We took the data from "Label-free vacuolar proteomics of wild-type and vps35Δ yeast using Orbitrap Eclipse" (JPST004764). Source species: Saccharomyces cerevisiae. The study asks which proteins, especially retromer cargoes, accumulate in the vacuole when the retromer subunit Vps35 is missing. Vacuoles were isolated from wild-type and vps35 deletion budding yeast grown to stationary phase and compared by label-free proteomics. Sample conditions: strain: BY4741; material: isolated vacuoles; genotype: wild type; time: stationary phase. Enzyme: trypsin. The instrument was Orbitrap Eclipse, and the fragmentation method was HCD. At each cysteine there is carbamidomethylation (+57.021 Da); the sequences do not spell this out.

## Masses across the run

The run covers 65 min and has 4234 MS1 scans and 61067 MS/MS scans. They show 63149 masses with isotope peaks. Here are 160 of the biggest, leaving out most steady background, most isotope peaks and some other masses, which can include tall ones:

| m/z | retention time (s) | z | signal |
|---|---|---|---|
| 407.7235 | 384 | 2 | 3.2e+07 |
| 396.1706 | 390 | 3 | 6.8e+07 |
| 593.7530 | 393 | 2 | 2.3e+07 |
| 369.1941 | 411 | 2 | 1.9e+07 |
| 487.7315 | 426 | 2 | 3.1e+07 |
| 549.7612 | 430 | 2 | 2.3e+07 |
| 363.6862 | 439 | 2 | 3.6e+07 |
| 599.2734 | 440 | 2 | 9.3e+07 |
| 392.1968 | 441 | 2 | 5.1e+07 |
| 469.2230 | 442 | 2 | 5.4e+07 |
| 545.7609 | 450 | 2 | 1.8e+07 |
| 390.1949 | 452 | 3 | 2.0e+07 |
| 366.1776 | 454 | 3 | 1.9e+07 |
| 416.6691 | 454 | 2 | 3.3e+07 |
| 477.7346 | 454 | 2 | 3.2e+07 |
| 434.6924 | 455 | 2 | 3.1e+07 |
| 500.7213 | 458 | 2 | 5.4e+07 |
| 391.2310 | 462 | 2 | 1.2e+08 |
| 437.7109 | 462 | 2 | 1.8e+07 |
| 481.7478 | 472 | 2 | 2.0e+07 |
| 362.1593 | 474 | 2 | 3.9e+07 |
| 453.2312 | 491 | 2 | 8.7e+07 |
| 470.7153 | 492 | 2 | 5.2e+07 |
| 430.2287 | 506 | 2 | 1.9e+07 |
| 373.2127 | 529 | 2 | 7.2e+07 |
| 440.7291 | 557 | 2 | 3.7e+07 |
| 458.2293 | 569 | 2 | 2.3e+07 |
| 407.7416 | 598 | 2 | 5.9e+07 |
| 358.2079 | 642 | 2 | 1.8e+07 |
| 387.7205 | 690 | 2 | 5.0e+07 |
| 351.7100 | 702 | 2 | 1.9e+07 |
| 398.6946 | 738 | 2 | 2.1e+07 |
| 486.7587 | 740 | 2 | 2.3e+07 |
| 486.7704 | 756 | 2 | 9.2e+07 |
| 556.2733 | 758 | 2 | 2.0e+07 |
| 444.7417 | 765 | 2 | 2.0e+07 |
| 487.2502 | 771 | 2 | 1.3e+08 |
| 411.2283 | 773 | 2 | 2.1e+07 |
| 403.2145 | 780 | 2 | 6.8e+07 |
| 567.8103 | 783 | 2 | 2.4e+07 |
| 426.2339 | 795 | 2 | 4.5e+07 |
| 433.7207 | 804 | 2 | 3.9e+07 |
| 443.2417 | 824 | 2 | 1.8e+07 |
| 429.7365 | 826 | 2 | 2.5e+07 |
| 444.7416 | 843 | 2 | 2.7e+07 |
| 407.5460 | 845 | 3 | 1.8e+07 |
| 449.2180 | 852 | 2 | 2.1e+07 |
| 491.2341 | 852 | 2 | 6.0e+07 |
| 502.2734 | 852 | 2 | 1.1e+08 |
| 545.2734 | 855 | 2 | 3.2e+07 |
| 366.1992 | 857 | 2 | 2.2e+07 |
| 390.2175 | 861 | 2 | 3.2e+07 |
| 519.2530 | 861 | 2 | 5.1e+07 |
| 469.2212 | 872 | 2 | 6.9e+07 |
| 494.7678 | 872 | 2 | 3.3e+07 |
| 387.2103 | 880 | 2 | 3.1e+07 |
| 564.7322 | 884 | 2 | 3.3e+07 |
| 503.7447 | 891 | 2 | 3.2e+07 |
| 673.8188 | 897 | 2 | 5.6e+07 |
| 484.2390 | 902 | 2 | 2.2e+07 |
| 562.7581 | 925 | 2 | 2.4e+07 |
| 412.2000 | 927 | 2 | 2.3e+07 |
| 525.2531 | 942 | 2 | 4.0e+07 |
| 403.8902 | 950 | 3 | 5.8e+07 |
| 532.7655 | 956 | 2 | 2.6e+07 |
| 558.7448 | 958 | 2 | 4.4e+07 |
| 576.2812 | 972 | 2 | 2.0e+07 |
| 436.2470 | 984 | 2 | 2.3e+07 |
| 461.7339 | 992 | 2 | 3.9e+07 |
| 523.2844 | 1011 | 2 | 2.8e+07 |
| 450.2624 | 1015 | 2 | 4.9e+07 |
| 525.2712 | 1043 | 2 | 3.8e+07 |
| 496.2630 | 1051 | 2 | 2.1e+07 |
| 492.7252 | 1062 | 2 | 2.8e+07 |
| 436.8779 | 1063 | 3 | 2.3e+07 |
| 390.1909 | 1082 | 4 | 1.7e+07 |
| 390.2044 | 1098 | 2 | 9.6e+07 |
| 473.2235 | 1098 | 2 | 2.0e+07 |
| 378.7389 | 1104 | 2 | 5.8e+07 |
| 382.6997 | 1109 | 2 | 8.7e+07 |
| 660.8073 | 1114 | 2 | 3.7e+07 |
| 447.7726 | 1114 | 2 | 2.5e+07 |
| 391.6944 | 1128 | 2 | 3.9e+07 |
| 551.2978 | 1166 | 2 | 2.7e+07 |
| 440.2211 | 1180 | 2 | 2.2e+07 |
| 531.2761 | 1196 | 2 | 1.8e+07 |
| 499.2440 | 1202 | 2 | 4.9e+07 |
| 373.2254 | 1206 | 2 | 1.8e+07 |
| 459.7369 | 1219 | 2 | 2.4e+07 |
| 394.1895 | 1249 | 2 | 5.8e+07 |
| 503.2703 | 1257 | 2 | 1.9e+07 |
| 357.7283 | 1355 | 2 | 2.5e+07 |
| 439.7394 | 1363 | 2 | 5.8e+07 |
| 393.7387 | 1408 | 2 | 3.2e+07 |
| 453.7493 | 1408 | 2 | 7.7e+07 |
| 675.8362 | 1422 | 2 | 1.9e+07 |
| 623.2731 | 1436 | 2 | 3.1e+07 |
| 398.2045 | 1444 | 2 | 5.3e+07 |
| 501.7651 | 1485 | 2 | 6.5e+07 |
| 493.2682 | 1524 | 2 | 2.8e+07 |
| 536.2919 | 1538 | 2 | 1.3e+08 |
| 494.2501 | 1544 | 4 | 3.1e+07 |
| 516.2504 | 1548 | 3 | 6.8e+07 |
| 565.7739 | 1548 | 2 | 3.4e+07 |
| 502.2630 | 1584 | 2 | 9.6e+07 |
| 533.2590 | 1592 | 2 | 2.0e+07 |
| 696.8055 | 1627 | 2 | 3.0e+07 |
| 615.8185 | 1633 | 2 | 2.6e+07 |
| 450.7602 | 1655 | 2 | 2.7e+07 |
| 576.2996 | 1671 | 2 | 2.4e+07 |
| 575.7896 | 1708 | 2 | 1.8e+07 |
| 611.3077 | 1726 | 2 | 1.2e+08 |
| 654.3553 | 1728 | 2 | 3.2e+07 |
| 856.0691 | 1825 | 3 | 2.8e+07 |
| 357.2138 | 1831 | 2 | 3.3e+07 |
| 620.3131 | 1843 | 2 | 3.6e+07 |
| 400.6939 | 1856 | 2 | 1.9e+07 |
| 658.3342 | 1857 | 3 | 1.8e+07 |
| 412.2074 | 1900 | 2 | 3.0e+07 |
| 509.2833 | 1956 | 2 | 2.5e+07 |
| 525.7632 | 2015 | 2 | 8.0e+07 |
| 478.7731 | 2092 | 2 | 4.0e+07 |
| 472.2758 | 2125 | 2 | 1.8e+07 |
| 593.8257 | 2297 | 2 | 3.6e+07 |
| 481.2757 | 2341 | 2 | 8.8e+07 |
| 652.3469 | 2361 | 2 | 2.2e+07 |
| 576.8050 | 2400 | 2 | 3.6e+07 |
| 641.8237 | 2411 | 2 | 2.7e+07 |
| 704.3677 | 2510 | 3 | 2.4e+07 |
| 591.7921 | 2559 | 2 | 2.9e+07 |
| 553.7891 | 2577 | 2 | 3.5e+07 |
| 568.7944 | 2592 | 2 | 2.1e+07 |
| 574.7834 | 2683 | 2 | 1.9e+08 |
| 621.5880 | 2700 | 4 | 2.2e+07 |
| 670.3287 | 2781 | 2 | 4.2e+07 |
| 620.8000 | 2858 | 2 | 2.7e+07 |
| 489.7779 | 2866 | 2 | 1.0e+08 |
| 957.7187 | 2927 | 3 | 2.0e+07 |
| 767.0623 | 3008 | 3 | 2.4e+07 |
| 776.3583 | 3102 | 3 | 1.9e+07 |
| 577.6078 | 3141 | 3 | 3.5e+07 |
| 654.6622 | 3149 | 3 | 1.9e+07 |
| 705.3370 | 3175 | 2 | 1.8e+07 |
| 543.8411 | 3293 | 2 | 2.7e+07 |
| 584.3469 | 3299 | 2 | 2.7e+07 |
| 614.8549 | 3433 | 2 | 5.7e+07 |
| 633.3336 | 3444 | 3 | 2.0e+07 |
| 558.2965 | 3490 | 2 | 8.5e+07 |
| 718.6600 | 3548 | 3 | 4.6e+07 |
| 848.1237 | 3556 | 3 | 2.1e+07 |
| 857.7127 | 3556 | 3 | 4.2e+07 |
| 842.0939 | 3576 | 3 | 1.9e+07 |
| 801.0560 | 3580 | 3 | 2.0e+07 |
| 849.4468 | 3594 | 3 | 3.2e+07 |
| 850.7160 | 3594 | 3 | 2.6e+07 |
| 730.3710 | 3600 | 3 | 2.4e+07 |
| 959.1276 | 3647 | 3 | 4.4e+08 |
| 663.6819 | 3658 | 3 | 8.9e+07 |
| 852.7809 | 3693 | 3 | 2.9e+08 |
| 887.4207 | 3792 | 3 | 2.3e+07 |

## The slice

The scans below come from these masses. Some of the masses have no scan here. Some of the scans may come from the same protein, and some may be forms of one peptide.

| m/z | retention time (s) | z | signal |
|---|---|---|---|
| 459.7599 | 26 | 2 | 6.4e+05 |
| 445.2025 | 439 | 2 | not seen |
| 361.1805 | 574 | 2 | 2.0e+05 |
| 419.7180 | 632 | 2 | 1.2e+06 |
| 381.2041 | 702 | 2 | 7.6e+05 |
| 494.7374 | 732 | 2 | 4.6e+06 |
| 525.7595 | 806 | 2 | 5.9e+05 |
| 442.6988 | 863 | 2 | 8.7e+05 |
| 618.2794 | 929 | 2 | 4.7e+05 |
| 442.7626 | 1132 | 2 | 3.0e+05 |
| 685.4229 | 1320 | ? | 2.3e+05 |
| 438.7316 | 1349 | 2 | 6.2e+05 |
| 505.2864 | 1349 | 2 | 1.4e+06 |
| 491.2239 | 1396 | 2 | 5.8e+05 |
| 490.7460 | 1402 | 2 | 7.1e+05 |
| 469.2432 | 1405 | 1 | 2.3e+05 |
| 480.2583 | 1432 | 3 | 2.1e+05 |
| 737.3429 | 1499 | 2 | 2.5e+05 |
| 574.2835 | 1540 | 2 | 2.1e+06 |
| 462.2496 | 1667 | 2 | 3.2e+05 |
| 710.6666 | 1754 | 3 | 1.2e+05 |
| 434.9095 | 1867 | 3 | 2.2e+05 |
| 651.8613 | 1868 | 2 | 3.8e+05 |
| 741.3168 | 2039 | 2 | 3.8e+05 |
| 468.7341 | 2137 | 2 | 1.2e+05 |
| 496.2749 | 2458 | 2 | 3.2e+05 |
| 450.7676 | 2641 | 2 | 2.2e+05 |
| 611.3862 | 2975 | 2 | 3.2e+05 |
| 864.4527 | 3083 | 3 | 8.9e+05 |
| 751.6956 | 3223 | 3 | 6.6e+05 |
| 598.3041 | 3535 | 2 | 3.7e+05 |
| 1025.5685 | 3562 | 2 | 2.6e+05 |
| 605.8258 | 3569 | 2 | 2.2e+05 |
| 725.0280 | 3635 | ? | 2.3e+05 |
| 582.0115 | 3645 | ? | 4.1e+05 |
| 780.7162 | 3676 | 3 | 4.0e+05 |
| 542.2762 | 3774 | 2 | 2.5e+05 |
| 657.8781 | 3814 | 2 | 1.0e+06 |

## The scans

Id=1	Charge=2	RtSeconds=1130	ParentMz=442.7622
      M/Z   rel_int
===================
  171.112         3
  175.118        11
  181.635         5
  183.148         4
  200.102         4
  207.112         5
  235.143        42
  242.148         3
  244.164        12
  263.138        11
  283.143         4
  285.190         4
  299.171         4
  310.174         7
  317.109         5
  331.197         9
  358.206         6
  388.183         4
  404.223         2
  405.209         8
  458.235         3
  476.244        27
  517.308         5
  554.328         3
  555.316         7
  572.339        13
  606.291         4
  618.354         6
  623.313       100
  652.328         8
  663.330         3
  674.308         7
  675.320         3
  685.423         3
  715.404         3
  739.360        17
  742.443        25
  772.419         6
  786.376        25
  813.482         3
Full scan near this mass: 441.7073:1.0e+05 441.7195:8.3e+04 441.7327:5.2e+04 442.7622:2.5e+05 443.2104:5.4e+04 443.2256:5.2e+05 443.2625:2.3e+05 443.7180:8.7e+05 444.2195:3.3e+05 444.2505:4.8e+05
Explained peaks: 244.16 y2 +PK, 331.20 y3 +S, 572.34 y5 +QL, 685.42 y6 +I, 742.44 y7 +G, 813.48 y8 +A, 200.10 b3 +AAG, 554.33 b6 +IQL, 555.32 y5-NH3
Match: AAGIQLSPK (near certain)

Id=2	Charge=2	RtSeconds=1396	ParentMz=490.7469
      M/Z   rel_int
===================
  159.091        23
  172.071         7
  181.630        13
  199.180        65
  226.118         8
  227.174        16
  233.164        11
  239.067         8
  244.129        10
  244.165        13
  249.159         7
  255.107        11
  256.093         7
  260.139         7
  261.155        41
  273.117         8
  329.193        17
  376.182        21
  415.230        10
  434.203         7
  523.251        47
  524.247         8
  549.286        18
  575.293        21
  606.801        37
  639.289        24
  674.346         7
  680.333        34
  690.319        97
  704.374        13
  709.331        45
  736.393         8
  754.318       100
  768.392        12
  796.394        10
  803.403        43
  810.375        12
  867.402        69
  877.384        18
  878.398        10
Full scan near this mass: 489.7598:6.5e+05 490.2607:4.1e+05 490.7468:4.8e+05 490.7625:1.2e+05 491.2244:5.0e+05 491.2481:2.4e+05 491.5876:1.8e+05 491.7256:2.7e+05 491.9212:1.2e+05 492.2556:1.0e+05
Explained peaks: 329.19 y3 +GPR, 639.29 y5 +M(+15.99)Y, 754.32 y6 +D, 867.40 y7 +L, 434.20 y7++, 227.17 b2 +IL, 709.33 b6, 575.29 y5-CH4SO, 690.32 y6-CH4SO, 803.40 y7-CH4SO, 199.18 a2
Match: ILDM(+15.99)YGPR (near certain)
Apparently also in the isolation window: NGTWFDNK [z=2] - 172.07 b2, 261.16 y2, 273.12 b3, 376.18 y3, 523.25 y4, 810.38 y6

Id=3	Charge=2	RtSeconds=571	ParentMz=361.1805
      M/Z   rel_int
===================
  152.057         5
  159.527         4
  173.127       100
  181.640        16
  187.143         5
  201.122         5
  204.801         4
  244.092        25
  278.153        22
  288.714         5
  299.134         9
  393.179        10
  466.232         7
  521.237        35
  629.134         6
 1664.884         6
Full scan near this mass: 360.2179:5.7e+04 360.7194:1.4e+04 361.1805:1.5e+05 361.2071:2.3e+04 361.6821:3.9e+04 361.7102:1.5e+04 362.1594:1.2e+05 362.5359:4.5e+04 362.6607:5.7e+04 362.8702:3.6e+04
Explained peaks: 278.15 y2 +MK, 393.18 y3 +D, 521.24 y5 +AG, 201.12 b2 +IS, 173.13 a2, 244.09 internal-AGD
Match: ISAGDMK (very likely)

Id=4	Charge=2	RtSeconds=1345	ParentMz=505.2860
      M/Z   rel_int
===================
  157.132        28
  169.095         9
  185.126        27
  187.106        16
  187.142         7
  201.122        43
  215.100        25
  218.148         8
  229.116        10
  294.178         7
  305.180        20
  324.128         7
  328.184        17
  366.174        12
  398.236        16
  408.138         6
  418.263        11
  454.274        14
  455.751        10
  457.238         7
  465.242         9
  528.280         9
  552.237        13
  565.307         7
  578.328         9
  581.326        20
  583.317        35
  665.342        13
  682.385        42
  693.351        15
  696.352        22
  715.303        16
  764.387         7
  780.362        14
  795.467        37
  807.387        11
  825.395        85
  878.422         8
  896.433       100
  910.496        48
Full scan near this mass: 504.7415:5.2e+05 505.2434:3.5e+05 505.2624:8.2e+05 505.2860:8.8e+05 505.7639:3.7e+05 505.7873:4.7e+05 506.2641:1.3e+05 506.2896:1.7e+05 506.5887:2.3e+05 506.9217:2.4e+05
Explained peaks: 218.15 y2 +AK, 454.27 y4 +HV, 583.32 y5 +E, 682.39 y6 +V, 795.47 y7 +L, 398.24 y7++, 910.50 y8 +D, 455.75 y8++, 215.10 b2 +VD, 328.18 b3 +L, 693.35 b6 +VEH, 201.12 y2-NH3, 565.31 y5-H2O, 187.11 a2, 229.12 internal-DL, 366.17 internal-VEH, 465.24 internal-VEHV
Match: VDLVEHVAK (near certain)

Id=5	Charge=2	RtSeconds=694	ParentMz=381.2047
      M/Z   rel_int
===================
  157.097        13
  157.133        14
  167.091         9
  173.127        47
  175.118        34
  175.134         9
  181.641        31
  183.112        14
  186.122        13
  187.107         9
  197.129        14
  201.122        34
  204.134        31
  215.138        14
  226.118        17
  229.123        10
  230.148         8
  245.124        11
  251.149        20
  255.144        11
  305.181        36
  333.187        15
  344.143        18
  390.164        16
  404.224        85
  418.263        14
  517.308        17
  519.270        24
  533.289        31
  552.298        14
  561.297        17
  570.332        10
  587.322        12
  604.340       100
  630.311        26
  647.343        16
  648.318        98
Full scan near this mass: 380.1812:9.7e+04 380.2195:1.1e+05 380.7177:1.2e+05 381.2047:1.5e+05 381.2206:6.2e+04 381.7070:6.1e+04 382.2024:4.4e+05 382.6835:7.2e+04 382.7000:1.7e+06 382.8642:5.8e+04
Explained peaks: 204.13 y2 +GK, 305.18 y3 +T, 418.26 y4 +L, 533.29 y5 +D, 648.32 y6 +D, 229.12 b2 +LD, 344.14 b3 +D, 186.12 y2-H2O, 187.11 y2-NH3, 630.31 y6-H2O, 201.12 a2
Match: LDDLTGK (near certain)

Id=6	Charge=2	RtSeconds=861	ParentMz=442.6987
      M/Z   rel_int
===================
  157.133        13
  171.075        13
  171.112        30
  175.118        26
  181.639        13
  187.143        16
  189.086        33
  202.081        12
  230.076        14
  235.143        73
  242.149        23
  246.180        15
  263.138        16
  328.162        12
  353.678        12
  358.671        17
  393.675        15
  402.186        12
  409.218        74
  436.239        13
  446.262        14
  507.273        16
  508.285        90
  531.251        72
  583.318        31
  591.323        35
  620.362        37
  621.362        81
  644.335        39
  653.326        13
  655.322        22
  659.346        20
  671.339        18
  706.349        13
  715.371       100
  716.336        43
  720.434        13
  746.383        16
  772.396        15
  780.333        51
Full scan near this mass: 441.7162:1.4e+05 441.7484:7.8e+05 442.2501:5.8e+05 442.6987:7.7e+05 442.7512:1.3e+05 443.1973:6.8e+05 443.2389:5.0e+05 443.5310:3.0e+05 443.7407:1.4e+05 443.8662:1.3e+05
Explained peaks: 175.12 y1 +R, 508.29 y4 +GYI, 655.32 y5 +M(+15.99), 328.16 y5++, 230.08 b2 +ND, 591.32 y5-CH4SO, 706.35 y6-CH4SO, 202.08 a2
Match: NDM(+15.99)GYIR (very likely)
Apparently also in the isolation window: AVALGSPDR [z=2] - 171.11 b2, 242.15 b3, 531.25 y5, 644.34 y6, 715.37 y7

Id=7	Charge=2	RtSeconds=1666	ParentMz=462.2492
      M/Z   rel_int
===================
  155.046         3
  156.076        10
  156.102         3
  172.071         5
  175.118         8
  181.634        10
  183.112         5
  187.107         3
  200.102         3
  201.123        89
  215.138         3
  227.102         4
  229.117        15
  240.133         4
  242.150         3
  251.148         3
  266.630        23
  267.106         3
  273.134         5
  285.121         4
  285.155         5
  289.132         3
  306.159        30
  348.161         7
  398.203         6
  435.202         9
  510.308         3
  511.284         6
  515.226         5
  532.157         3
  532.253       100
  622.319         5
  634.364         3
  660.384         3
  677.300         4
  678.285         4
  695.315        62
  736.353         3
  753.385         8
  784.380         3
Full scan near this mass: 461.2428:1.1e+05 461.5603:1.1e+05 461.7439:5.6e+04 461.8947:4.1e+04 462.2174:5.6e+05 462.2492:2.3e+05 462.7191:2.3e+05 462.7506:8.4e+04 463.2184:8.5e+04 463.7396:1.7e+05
Explained peaks: 156.08 y1 +H, 285.12 y2 +E, 398.20 y3 +L, 511.28 y4 +I, 172.07 b2 +GN, 285.16 b3 +L, 267.11 y2-H2O, 622.32 y5-NH3, 155.05 b2-NH3
Match: GNLQILEH (very likely)

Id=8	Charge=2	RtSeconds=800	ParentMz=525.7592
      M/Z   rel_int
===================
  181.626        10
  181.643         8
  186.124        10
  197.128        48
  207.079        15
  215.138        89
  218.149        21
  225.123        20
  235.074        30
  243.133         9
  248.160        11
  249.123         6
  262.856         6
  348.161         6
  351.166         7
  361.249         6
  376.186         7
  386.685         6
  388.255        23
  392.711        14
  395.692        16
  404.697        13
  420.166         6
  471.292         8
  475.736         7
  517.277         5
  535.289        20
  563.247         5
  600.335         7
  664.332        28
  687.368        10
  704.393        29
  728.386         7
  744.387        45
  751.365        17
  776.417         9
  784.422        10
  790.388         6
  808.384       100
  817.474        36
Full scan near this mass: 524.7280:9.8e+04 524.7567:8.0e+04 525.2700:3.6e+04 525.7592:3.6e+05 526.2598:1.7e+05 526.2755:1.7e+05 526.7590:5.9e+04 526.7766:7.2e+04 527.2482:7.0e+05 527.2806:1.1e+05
Explained peaks: 218.15 y2 +AK, 388.26 y4 +GI, 535.29 y5 +M(+15.99), 664.33 y6 +E, 751.37 y7 +S, 376.19 y7++, 808.38 y8 +G, 404.70 y8++, 243.13 b2 +EI, 471.29 y5-CH4SO, 600.34 y6-CH4SO, 687.37 y7-CH4SO, 744.39 y8-CH4SO, 395.69 y8-H2O++, 225.12 b2-H2O, 215.14 a2
Match: EIGSEM(+15.99)GIAK (near certain)

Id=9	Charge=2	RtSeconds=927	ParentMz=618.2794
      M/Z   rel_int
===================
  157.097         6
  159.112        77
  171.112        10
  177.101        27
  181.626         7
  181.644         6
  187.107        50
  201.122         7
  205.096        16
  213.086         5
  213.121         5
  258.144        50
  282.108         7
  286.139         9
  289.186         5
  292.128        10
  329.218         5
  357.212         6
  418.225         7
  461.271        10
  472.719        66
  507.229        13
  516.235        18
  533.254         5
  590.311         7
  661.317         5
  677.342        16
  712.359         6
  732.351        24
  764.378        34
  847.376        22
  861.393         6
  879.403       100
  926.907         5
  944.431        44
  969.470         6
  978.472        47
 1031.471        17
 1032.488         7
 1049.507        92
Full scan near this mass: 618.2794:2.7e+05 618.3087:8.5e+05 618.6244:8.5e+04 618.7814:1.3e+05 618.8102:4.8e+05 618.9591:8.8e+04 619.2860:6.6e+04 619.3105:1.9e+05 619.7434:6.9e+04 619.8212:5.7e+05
Explained peaks: 289.19 y3 +AAK, 418.23 y4 +E, 533.25 y5 +D, 661.32 y6 +Q, 732.35 y7 +A, 847.38 y8 +D, 944.43 y9 +P, 472.72 y9++, 516.24 y10++ +S, 205.10 b2 +GF, 292.13 b3 +S, 201.12 y2-NH3, 507.23 y10-H2O++, 177.10 a2
Match: GFSPDAQDEAAK (near certain)

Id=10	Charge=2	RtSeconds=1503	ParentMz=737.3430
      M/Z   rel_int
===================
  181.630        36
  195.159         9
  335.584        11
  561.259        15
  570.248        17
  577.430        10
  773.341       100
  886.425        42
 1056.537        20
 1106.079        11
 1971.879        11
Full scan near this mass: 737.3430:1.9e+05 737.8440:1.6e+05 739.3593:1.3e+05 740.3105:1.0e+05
Explained peaks: 561.26 y4, 773.34 y6 +PD, 886.43 y7 +I, 1056.54 y9 +GI, 570.25 b7-H2O
Match: GDTGSGIIPDEQER (very likely)

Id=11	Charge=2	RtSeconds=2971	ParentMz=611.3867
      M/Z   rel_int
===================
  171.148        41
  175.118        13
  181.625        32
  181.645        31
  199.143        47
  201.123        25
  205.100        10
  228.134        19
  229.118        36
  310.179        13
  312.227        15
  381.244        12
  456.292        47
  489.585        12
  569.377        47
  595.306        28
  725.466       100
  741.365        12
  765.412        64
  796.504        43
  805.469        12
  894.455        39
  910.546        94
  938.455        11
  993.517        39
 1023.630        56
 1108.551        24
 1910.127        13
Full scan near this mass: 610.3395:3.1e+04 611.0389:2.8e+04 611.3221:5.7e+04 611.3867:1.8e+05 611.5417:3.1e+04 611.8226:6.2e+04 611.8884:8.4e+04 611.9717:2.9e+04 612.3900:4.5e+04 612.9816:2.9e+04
Explained peaks: 175.12 y1 +R, 456.29 y4 +PAL, 569.38 y5 +L, 725.47 y7 +GV, 796.50 y8 +A, 910.55 y9 +N, 1023.63 y10 +I, 199.14 b2 +VV, 312.23 b3 +I, 171.15 a2, 228.13 internal-IN
Match: VVINAGVLPALR (near certain)

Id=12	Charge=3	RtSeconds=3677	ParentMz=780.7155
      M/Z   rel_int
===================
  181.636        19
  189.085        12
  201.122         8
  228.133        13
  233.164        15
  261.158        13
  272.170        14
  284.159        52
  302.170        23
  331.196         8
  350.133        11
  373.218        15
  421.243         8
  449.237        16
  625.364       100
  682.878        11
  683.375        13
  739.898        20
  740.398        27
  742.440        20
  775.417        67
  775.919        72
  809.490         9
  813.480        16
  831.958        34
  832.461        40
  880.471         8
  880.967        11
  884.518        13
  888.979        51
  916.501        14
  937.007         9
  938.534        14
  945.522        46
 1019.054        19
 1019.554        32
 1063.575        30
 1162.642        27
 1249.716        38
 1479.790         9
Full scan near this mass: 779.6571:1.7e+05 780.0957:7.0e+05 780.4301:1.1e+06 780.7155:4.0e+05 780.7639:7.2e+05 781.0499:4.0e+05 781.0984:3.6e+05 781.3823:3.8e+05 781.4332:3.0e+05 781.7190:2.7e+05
Relative to scan 1, this peptide measures about 1455.61 Da heavier. Shared peaks include that scan's y3, y7 and y8.
Explained peaks: 331.20 y3 +SPK, 742.44 y7, 813.48 y8 +A, 884.52 y9 +A, 350.13 b3 +SDF, 938.53 y10-NH3
Match: SDFLGDSNSSIFDAAAGIQLSPK (toss-up)

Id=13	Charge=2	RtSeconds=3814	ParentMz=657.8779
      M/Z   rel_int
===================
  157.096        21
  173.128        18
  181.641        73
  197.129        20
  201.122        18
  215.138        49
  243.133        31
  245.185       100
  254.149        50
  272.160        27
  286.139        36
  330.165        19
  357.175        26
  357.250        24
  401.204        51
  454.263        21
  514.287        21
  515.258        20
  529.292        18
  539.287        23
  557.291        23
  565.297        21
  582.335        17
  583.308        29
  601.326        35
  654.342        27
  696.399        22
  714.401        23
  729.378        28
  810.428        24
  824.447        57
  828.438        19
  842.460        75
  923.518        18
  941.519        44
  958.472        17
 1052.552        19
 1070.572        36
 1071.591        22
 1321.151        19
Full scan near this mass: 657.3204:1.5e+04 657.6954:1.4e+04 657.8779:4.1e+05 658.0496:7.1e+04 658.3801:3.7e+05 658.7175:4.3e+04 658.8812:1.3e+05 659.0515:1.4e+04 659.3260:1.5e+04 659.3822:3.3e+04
Explained peaks: no ion series assigned
Match: none found

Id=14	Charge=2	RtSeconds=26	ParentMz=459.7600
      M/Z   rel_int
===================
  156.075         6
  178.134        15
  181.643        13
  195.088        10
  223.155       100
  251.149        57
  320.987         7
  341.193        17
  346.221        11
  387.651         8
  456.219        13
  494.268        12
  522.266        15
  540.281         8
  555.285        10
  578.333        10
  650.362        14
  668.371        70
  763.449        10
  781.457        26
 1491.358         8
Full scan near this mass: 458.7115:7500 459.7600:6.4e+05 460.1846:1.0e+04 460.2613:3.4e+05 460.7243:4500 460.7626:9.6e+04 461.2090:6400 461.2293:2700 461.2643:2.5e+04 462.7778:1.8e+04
Explained peaks: 341.19 y3 +GHK, 456.22 y4 +D, 555.29 y5 +V, 668.37 y6 +I, 781.46 y7 +I, 251.15 b2 +HI, 578.33 b5 +IVD, 650.36 y6-H2O, 763.45 y7-H2O, 346.22 b3-H2O, 223.16 a2, 195.09 internal-GH
Match: HIIVDGHK (near certain)

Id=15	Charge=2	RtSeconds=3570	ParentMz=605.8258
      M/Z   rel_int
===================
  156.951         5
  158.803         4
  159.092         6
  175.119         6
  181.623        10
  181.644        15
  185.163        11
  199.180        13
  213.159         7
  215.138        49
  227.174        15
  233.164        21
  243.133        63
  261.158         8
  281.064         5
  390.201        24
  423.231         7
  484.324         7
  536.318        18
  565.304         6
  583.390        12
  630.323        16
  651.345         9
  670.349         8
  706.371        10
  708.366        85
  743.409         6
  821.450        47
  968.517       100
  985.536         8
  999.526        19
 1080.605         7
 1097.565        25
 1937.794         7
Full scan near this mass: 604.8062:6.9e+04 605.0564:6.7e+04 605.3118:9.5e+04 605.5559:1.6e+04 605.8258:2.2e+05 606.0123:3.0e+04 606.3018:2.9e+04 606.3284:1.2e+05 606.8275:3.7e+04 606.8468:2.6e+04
Explained peaks: 175.12 y1 +R, 423.23 y3 +TF, 536.32 y4 +L, 651.35 y5 +D, 708.37 y6 +G, 821.45 y7 +L, 968.52 y8 +F, 1097.57 y9 +E, 243.13 b2 +IE, 390.20 b3 +F, 215.14 a2, 233.16 internal-FL-CO, 261.16 internal-FL
Match: IEFLGDLTFR (near certain)

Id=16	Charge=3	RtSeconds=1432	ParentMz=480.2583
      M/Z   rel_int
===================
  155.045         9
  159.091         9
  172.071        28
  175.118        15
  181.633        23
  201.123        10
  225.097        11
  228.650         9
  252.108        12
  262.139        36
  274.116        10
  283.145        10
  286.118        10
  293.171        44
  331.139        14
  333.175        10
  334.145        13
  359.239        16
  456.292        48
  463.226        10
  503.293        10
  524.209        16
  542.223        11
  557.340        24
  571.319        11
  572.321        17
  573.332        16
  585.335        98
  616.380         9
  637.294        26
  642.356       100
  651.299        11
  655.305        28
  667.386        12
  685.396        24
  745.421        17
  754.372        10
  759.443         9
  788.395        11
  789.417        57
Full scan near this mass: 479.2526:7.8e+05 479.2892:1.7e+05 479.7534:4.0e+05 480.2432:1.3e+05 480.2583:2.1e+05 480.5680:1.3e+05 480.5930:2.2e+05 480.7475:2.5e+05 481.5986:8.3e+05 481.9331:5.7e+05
Explained peaks: 175.12 y1 +R, 359.24 y3 +AL, 456.29 y4 +P, 228.65 y4++, 557.34 y5 +T, 685.40 y6 +Q, 225.10 b2 +SH, 542.22 b5 +EST, 655.31 b6 +L, 754.37 b7 +V, 667.39 y6-H2O, 524.21 b5-H2O, 637.29 b6-H2O
Match: SHESTLVQTPALR (near certain)

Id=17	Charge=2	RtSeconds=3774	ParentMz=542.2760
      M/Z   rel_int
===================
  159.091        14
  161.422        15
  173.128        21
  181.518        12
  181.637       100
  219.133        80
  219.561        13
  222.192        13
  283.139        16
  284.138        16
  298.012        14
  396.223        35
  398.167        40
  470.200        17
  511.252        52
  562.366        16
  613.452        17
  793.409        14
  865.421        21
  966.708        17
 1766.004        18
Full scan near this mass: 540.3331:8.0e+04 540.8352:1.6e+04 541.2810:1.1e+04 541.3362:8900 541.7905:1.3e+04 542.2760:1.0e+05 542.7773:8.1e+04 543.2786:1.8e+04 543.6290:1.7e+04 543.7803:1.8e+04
Explained peaks: 219.13 y2 +SL, 398.17 b4, 511.25 b5 +L, 865.42 b8 +PWA, 283.14 internal-PAN, 396.22 internal-PANL, 159.09 imm. W
Match: DPANLPWASL (likely)

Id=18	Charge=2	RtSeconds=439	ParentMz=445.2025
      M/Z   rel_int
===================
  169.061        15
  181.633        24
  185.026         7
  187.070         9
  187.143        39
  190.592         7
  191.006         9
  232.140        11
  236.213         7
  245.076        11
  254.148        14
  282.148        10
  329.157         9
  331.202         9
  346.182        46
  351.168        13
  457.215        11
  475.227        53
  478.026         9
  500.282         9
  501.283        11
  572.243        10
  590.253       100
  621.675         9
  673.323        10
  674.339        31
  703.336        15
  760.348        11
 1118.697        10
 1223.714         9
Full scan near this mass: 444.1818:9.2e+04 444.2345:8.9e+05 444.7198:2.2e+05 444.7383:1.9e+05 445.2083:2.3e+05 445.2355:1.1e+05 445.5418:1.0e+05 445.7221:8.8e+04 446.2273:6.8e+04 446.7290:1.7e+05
Explained peaks: 232.14 y2 +GR, 346.18 y3 +N, 475.23 y4 +E, 590.25 y5 +D, 703.34 y6 +L, 760.35 y7 +G, 187.07 b2 +EG, 329.16 y3-NH3, 457.22 y4-H2O, 572.24 y5-H2O, 169.06 b2-H2O, 282.15 b3-H2O, 245.08 internal-DE
Match: EGLDENGR (near certain)

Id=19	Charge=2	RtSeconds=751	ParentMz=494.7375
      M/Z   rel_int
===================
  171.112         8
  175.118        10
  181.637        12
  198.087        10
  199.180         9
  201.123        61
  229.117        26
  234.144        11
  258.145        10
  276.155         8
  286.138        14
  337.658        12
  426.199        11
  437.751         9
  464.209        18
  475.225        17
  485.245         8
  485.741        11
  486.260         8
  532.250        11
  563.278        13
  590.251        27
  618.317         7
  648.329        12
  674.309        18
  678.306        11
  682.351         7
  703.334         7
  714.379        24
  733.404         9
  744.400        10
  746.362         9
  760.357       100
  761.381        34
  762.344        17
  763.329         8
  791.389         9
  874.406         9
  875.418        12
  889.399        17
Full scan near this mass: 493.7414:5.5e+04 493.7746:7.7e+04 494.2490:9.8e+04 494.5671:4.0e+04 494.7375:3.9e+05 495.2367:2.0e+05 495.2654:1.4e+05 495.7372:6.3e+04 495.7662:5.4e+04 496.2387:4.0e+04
Compared with scan 18, the neutral mass is about 99.07 Da heavier. The peaks in common include scan 18's y4, y5, y6 and y7. Shifted by that mass: that scan's b2 to 286.14 (b3 here).
Explained peaks: 175.12 y1 +R, 475.23 y4 +ENG, 590.25 y5 +D, 703.33 y6 +L, 760.36 y7 +G, 889.40 y8 +E, 229.12 b2 +VE, 286.14 b3 +G, 201.12 a2, 258.15 a3, 171.11 internal-GL
Match: VEGLDENGR (near certain)

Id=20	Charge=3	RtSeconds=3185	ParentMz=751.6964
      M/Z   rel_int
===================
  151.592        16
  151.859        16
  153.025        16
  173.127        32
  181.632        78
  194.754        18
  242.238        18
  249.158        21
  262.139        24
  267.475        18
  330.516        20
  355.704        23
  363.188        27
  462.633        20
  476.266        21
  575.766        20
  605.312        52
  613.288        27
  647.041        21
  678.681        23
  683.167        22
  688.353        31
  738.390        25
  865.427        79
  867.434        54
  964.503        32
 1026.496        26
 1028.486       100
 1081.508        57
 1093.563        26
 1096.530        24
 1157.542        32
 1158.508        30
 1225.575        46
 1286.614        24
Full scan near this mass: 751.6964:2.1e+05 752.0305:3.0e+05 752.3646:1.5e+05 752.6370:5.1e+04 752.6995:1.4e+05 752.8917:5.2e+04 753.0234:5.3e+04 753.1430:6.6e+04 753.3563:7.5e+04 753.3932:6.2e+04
Explained peaks: 262.14 y2 +DK, 363.19 y3 +T, 476.27 y4 +L, 605.31 y5 +E, 865.43 y7 +IM(+15.99), 1028.49 y8 +Y, 1157.54 y9 +E, 738.39 b6, 867.43 b7 +E, 1096.53 b10 +TGA, 1225.58 b11 +E, 613.29 b11++
Match: ILNHM(+15.99)IETGAEYIM(+15.99)ELTDK (near certain)

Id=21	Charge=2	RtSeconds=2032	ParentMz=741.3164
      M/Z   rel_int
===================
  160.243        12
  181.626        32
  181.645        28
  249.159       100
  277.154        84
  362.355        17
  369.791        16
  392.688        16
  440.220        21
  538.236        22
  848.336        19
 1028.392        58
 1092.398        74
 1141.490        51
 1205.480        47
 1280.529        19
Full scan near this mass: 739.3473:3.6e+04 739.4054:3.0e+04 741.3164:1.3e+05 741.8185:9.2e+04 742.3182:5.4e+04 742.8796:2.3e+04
Explained peaks: 538.24 y4, 848.34 y6 +YM(+15.99), 1092.40 y8 +DE, 1205.48 y9 +I, 277.15 b2 +YL, 1141.49 y9-CH4SO, 249.16 a2
Match: YLIDEYM(+15.99)M(+15.99)ESR (very likely)

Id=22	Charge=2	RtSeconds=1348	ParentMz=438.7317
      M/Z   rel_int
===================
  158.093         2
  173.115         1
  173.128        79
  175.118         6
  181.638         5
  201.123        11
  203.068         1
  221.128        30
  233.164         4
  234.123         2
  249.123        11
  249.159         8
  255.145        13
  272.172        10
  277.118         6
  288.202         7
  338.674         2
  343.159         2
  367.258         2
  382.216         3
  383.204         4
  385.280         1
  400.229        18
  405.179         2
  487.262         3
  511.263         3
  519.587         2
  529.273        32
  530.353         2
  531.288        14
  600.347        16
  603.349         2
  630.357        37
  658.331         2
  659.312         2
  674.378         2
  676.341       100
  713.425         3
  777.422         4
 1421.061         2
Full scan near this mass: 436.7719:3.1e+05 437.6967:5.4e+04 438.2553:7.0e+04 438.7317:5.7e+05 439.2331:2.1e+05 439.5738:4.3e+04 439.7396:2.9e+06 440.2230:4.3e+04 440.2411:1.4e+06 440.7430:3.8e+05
Explained peaks: 175.12 y1 +R, 272.17 y2 +P, 400.23 y3 +Q, 529.27 y4 +E, 676.34 y5 +F, 338.67 y5++, 201.12 b2 +SL, 158.09 y1-NH3, 255.15 y2-NH3, 382.22 y3-H2O, 383.20 y3-NH3, 511.26 y4-H2O, 658.33 y5-H2O, 659.31 y5-NH3, 173.13 a2, 249.12 internal-FE-CO, 277.12 internal-FE, 405.18 internal-FEQ
Match: SLFEQPR (near certain)

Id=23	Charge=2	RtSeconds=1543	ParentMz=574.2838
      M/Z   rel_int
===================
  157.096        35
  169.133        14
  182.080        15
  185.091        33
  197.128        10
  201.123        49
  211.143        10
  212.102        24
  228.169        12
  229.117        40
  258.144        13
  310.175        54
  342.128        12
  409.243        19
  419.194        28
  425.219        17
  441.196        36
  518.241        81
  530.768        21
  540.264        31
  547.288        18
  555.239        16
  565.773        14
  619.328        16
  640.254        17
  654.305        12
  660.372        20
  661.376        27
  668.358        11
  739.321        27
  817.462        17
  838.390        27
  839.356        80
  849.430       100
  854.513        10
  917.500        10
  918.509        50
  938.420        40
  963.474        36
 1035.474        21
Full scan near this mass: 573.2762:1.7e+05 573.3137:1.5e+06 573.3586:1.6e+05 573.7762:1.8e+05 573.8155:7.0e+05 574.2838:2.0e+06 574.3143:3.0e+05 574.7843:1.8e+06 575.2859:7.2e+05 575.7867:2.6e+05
Explained peaks: 182.08 y1 +Y, 310.18 y2 +K, 409.24 y3 +V, 849.43 y7, 425.22 y7++, 963.47 y8 +N, 530.77 y9++ +P, 185.09 b2 +SP, 640.25 b6, 739.32 b7 +V, 838.39 b8 +V, 157.10 a2, 565.77 precursor-NH3++, 342.13 internal-PDE, 441.20 internal-PDEV, 540.26 internal-PDEVV, 668.36 internal-PDEVVK
Match: SPNPDEVVKY (near certain)

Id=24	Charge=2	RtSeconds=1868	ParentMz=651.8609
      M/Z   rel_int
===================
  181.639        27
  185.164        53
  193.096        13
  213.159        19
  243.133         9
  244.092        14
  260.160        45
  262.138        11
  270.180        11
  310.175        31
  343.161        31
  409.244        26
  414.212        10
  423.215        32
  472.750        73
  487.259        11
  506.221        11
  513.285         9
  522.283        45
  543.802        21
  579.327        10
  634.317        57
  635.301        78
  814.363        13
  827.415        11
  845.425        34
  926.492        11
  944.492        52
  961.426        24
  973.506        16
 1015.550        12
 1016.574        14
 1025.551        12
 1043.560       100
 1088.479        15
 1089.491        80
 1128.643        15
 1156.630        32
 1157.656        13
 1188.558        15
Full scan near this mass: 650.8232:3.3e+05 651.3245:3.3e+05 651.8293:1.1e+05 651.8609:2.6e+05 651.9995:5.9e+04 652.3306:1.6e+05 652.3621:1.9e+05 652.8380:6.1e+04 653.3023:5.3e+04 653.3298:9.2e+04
Explained peaks: 260.16 y2 +IQ, 845.43 b7, 944.49 b8 +V, 472.75 b8++, 1043.56 b9 +V, 522.28 b9++, 243.13 y2-NH3, 827.42 b7-H2O, 414.21 b7-H2O++, 1025.55 b9-H2O, 185.16 internal-VI-CO, 213.16 internal-VI
Match: EHRPPIDVVIQ (near certain)

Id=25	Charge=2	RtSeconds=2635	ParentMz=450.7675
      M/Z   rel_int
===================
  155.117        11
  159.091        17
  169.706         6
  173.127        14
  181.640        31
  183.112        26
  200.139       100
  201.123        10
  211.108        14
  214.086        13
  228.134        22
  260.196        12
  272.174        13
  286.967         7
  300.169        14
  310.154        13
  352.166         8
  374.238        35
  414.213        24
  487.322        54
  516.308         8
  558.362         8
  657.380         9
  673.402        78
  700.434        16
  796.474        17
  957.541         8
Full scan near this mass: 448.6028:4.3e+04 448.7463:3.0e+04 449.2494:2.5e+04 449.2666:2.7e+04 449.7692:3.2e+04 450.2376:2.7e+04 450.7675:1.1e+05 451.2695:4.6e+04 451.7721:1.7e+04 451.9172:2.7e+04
Explained peaks: 260.20 y2 +LK, 374.24 y3 +N, 487.32 y4 +I, 673.40 y5 +W, 228.13 b2 +NL, 414.21 b3 +W, 211.11 b2-NH3, 200.14 a2, 272.17 internal-LW-CO, 300.17 internal-LW, 159.09 imm. W
Match: NLWINLK (very likely)

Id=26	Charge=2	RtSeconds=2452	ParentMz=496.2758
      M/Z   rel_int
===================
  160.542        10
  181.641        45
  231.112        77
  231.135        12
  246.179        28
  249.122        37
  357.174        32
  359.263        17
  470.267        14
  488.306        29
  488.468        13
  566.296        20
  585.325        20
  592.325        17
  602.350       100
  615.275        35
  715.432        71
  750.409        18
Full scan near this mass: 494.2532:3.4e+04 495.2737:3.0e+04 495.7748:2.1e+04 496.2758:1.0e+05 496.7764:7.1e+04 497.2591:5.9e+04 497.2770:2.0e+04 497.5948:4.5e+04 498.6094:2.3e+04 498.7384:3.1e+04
Explained peaks: 246.18 y2 +VK, 359.26 y3 +L, 488.31 y4 +E, 602.35 y5 +N, 715.43 y6 +L, 585.33 y5-NH3, 615.28 b5-H2O, 249.12 a2, 357.17 internal-LNE
Match: EFLNELVK (near certain)

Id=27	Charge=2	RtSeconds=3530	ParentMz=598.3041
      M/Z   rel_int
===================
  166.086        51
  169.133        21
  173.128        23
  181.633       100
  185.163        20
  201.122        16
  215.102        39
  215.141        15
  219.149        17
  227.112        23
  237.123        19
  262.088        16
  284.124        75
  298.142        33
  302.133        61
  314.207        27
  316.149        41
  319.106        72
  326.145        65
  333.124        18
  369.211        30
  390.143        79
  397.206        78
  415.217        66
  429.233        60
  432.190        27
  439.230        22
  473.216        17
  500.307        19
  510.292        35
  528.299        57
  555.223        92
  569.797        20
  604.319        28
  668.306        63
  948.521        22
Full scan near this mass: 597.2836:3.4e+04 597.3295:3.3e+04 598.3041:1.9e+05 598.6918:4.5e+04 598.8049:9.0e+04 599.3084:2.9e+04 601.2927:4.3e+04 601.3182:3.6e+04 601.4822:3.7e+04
Explained peaks: 668.31 y5, 201.12 b2 +LS, 316.15 b3 +D, 429.23 b4 +I, 528.30 b5 +V, 326.15 y5-NH3++, 298.14 b3-H2O, 510.29 b5-H2O, 173.13 a2, 500.31 a5, 415.22 internal-SDIV
Match: LSDIVYPNM(+15.99)K (very likely)

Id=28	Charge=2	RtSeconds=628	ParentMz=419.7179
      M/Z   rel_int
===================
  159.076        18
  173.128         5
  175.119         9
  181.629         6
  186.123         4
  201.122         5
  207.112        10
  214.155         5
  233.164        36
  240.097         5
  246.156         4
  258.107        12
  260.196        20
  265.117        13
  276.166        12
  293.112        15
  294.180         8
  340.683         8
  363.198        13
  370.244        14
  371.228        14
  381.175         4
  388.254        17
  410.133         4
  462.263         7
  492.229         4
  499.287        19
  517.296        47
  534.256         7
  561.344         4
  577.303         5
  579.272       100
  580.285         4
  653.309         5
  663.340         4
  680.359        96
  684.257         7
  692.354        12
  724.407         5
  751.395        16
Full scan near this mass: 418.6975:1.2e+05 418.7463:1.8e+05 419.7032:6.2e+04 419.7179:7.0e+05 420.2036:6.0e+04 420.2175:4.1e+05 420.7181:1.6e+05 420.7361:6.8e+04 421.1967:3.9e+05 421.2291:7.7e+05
Explained peaks: 260.20 y2 +IK, 388.25 y3 +Q, 517.30 y4 +E, 680.36 y5 +Y, 340.68 y5++, 751.40 y6 +A, 159.08 b2 +SA, 370.24 y3-H2O, 371.23 y3-NH3, 499.29 y4-H2O, 240.10 internal-EQ-H2O, 258.11 internal-EQ, 265.12 internal-YE-CO, 293.11 internal-YE, 534.26 internal-YEQI
Match: SAYEQIK (near certain)

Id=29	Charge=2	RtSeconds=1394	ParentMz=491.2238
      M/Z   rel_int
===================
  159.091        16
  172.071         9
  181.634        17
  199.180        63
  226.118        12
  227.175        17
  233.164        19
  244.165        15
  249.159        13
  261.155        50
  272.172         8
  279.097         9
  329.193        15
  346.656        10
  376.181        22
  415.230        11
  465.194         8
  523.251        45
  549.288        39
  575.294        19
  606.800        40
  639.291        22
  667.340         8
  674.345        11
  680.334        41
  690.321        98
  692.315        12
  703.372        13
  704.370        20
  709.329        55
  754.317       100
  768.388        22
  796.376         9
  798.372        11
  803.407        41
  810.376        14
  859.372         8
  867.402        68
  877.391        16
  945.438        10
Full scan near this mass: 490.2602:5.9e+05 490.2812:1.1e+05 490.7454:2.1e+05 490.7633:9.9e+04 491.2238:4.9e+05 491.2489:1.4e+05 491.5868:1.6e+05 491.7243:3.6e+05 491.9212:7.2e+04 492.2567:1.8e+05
Explained peaks: 261.16 y2 +NK, 376.18 y3 +D, 523.25 y4 +F, 709.33 y5 +W, 810.38 y6 +T, 867.40 y7 +G, 172.07 b2 +NG, 346.66 y5-NH3++, 159.09 imm. W
Match: NGTWFDNK (near certain)

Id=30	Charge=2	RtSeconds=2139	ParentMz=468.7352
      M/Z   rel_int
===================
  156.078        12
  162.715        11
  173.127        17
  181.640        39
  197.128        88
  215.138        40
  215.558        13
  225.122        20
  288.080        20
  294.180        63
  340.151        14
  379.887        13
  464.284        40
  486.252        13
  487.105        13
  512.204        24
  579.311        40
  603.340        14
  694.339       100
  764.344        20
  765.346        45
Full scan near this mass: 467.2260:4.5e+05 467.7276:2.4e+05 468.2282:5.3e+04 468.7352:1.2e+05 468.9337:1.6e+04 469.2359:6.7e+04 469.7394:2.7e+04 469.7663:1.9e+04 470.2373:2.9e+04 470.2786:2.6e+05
Explained peaks: 294.18 y2 +FK, 464.28 y4 +GL, 579.31 y5 +D, 694.34 y6 +D, 225.12 b2-H2O, 340.15 b3-H2O, 512.20 b5-H2O, 215.14 a2, 288.08 internal-DDG
Match: ELDDGLFK (very likely)

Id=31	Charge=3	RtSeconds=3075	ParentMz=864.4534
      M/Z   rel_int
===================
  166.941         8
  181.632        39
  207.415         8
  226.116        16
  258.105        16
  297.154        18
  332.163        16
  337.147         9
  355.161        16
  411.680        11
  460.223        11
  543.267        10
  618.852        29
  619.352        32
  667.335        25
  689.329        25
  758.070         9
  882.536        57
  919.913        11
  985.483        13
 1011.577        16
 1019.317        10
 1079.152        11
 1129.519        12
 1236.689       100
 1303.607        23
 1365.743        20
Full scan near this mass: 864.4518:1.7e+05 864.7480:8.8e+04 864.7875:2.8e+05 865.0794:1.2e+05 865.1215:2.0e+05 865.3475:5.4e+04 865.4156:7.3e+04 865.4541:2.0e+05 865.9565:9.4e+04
Explained peaks: 882.54 y8, 1011.58 y9 +E, 1236.69 y11 +PQ, 618.85 y11++, 1365.74 y12 +E, 332.16 b3 +M(+15.99)AL, 460.22 b4 +Q, 689.33 b6 +TQ, 985.48 b9 +PAQ, 543.27 b5-H2O, 226.12 internal-QP, 297.15 internal-QPA, 355.16 internal-QEP, 619.35 y11++ isotope
Match: M(+15.99)ALQTQPAQLQEPQEPLSTLRPV (very likely)

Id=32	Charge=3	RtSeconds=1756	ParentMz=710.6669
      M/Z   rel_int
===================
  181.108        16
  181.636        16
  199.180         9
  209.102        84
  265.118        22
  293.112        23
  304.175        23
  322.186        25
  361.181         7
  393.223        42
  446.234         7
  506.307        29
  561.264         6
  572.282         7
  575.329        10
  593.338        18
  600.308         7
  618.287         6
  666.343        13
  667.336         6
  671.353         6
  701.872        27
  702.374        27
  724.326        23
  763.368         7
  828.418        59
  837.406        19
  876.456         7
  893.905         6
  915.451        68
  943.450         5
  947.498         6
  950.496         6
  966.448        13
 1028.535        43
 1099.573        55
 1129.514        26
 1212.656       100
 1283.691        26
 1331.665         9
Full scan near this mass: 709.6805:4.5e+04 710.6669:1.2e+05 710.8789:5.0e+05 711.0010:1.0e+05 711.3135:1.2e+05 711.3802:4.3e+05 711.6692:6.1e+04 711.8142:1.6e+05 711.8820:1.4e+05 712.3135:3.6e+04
Explained peaks: 600.31 y5, 763.37 y6 +Y, 876.46 y7 +L, 947.50 y8 +A, 671.35 y12++, 893.91 y16++, 943.45 y17++ +V
Match: PM(+15.99)VNESDGVTHALYPQEAR (very likely)

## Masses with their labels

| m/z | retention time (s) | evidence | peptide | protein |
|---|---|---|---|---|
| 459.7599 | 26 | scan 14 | HIIVDGHK | TDH2 |
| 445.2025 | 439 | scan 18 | EGLDENGR | FMP42 |
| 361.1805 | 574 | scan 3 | ISAGDMK | YMR209C |
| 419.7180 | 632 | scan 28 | SAYEQIK | FMP42 |
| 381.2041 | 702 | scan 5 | LDDLTGK | TGL4 |
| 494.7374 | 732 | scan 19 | VEGLDENGR | FMP42 |
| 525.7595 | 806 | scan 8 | EIGSEM(+15.99)GIAK | TGL4 |
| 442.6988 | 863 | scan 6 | NDM(+15.99)GYIR | GGA2 |
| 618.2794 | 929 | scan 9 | GFSPDAQDEAAK | LSC2 |
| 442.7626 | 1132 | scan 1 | AAGIQLSPK | TDH2 |
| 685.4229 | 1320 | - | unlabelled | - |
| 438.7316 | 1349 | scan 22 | SLFEQPR | TGL4 |
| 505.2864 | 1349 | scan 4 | VDLVEHVAK | TDH2 (or a close relative) |
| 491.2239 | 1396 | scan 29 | NGTWFDNK | TGL4 |
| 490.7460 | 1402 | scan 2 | ILDM(+15.99)YGPR | FMP42 |
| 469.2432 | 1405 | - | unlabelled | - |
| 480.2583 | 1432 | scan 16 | SHESTLVQTPALR | SRP1 |
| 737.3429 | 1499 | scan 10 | GDTGSGIIPDEQER | FMP42 |
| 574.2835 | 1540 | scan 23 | SPNPDEVVKY | UGP1 |
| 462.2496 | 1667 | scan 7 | GNLQILEH | UGP1 |
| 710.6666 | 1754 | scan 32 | PM(+15.99)VNESDGVTHALYPQEAR | RPB2 |
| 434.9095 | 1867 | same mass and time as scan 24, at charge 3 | EHRPPIDVVIQ | SRP1 |
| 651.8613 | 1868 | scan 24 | EHRPPIDVVIQ | SRP1 |
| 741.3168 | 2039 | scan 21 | YLIDEYM(+15.99)M(+15.99)ESR | TGL4 |
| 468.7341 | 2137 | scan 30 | ELDDGLFK | FOX2 |
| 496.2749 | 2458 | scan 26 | EFLNELVK | GGA2 |
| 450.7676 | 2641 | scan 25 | NLWINLK | UGP1 |
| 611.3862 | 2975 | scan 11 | VVINAGVLPALR | SRP1 |
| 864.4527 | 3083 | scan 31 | M(+15.99)ALQTQPAQLQEPQEPLSTLRPV | LDO45 (or a close relative) |
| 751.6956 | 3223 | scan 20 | ILNHM(+15.99)IETGAEYIM(+15.99)ELTDK | UGP1 |
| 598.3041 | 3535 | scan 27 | LSDIVYPNM(+15.99)K | RGC1 |
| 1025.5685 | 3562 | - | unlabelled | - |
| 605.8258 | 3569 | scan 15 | IEFLGDLTFR | TGL4 |
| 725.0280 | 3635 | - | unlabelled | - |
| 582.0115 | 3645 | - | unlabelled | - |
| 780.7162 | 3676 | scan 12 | SDFLGDSNSSIFDAAAGIQLSPK (uncertain) | TDH2, if the peptide is right |
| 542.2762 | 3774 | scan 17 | DPANLPWASL (uncertain) | TDH2, if the peptide is right |
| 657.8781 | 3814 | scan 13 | unlabelled | - |

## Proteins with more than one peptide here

- Scans 1, 4 and 14: 3 peptides of Glyceraldehyde-3-phosphate dehydrogenase 2 (TDH2, P00358). These scans cover residues 64-71, 296-304 and 323-331 of its 332 residues. 1 of the peptides could also come from a close relative. Scans 12 and 17 may belong here too.
- Scans 2, 10, 18, 19 and 28: 5 peptides of Protein FMP42 (FMP42, Q04991). These scans cover residues 84-91, 222-230, 234-247 and 294-300 of its 504 residues.
- Scans 5, 8, 15, 21, 22 and 29: 6 peptides of Triacylglycerol lipase 4 (TGL4, P36165). These scans cover residues 168-174, 240-250, 369-376, 383-392, 410-416 and 543-552 of its 910 residues.
- Scans 6 and 26: 2 peptides of ADP-ribosylation factor-binding protein GGA2 (GGA2, P38817). These scans cover residues 106-113 and 149-155 of its 585 residues.
- Scans 7, 20, 23 and 25: 4 peptides of UTP--glucose-1-phosphate uridylyltransferase (UGP1, P32861). These scans cover residues 79-88, 256-274, 320-326 and 492-499 of its 499 residues.
- Scans 11, 16 and 24: 3 peptides of Importin subunit alpha (SRP1, Q02821). These scans cover residues 118-128, 309-321 and 336-347 of its 542 residues.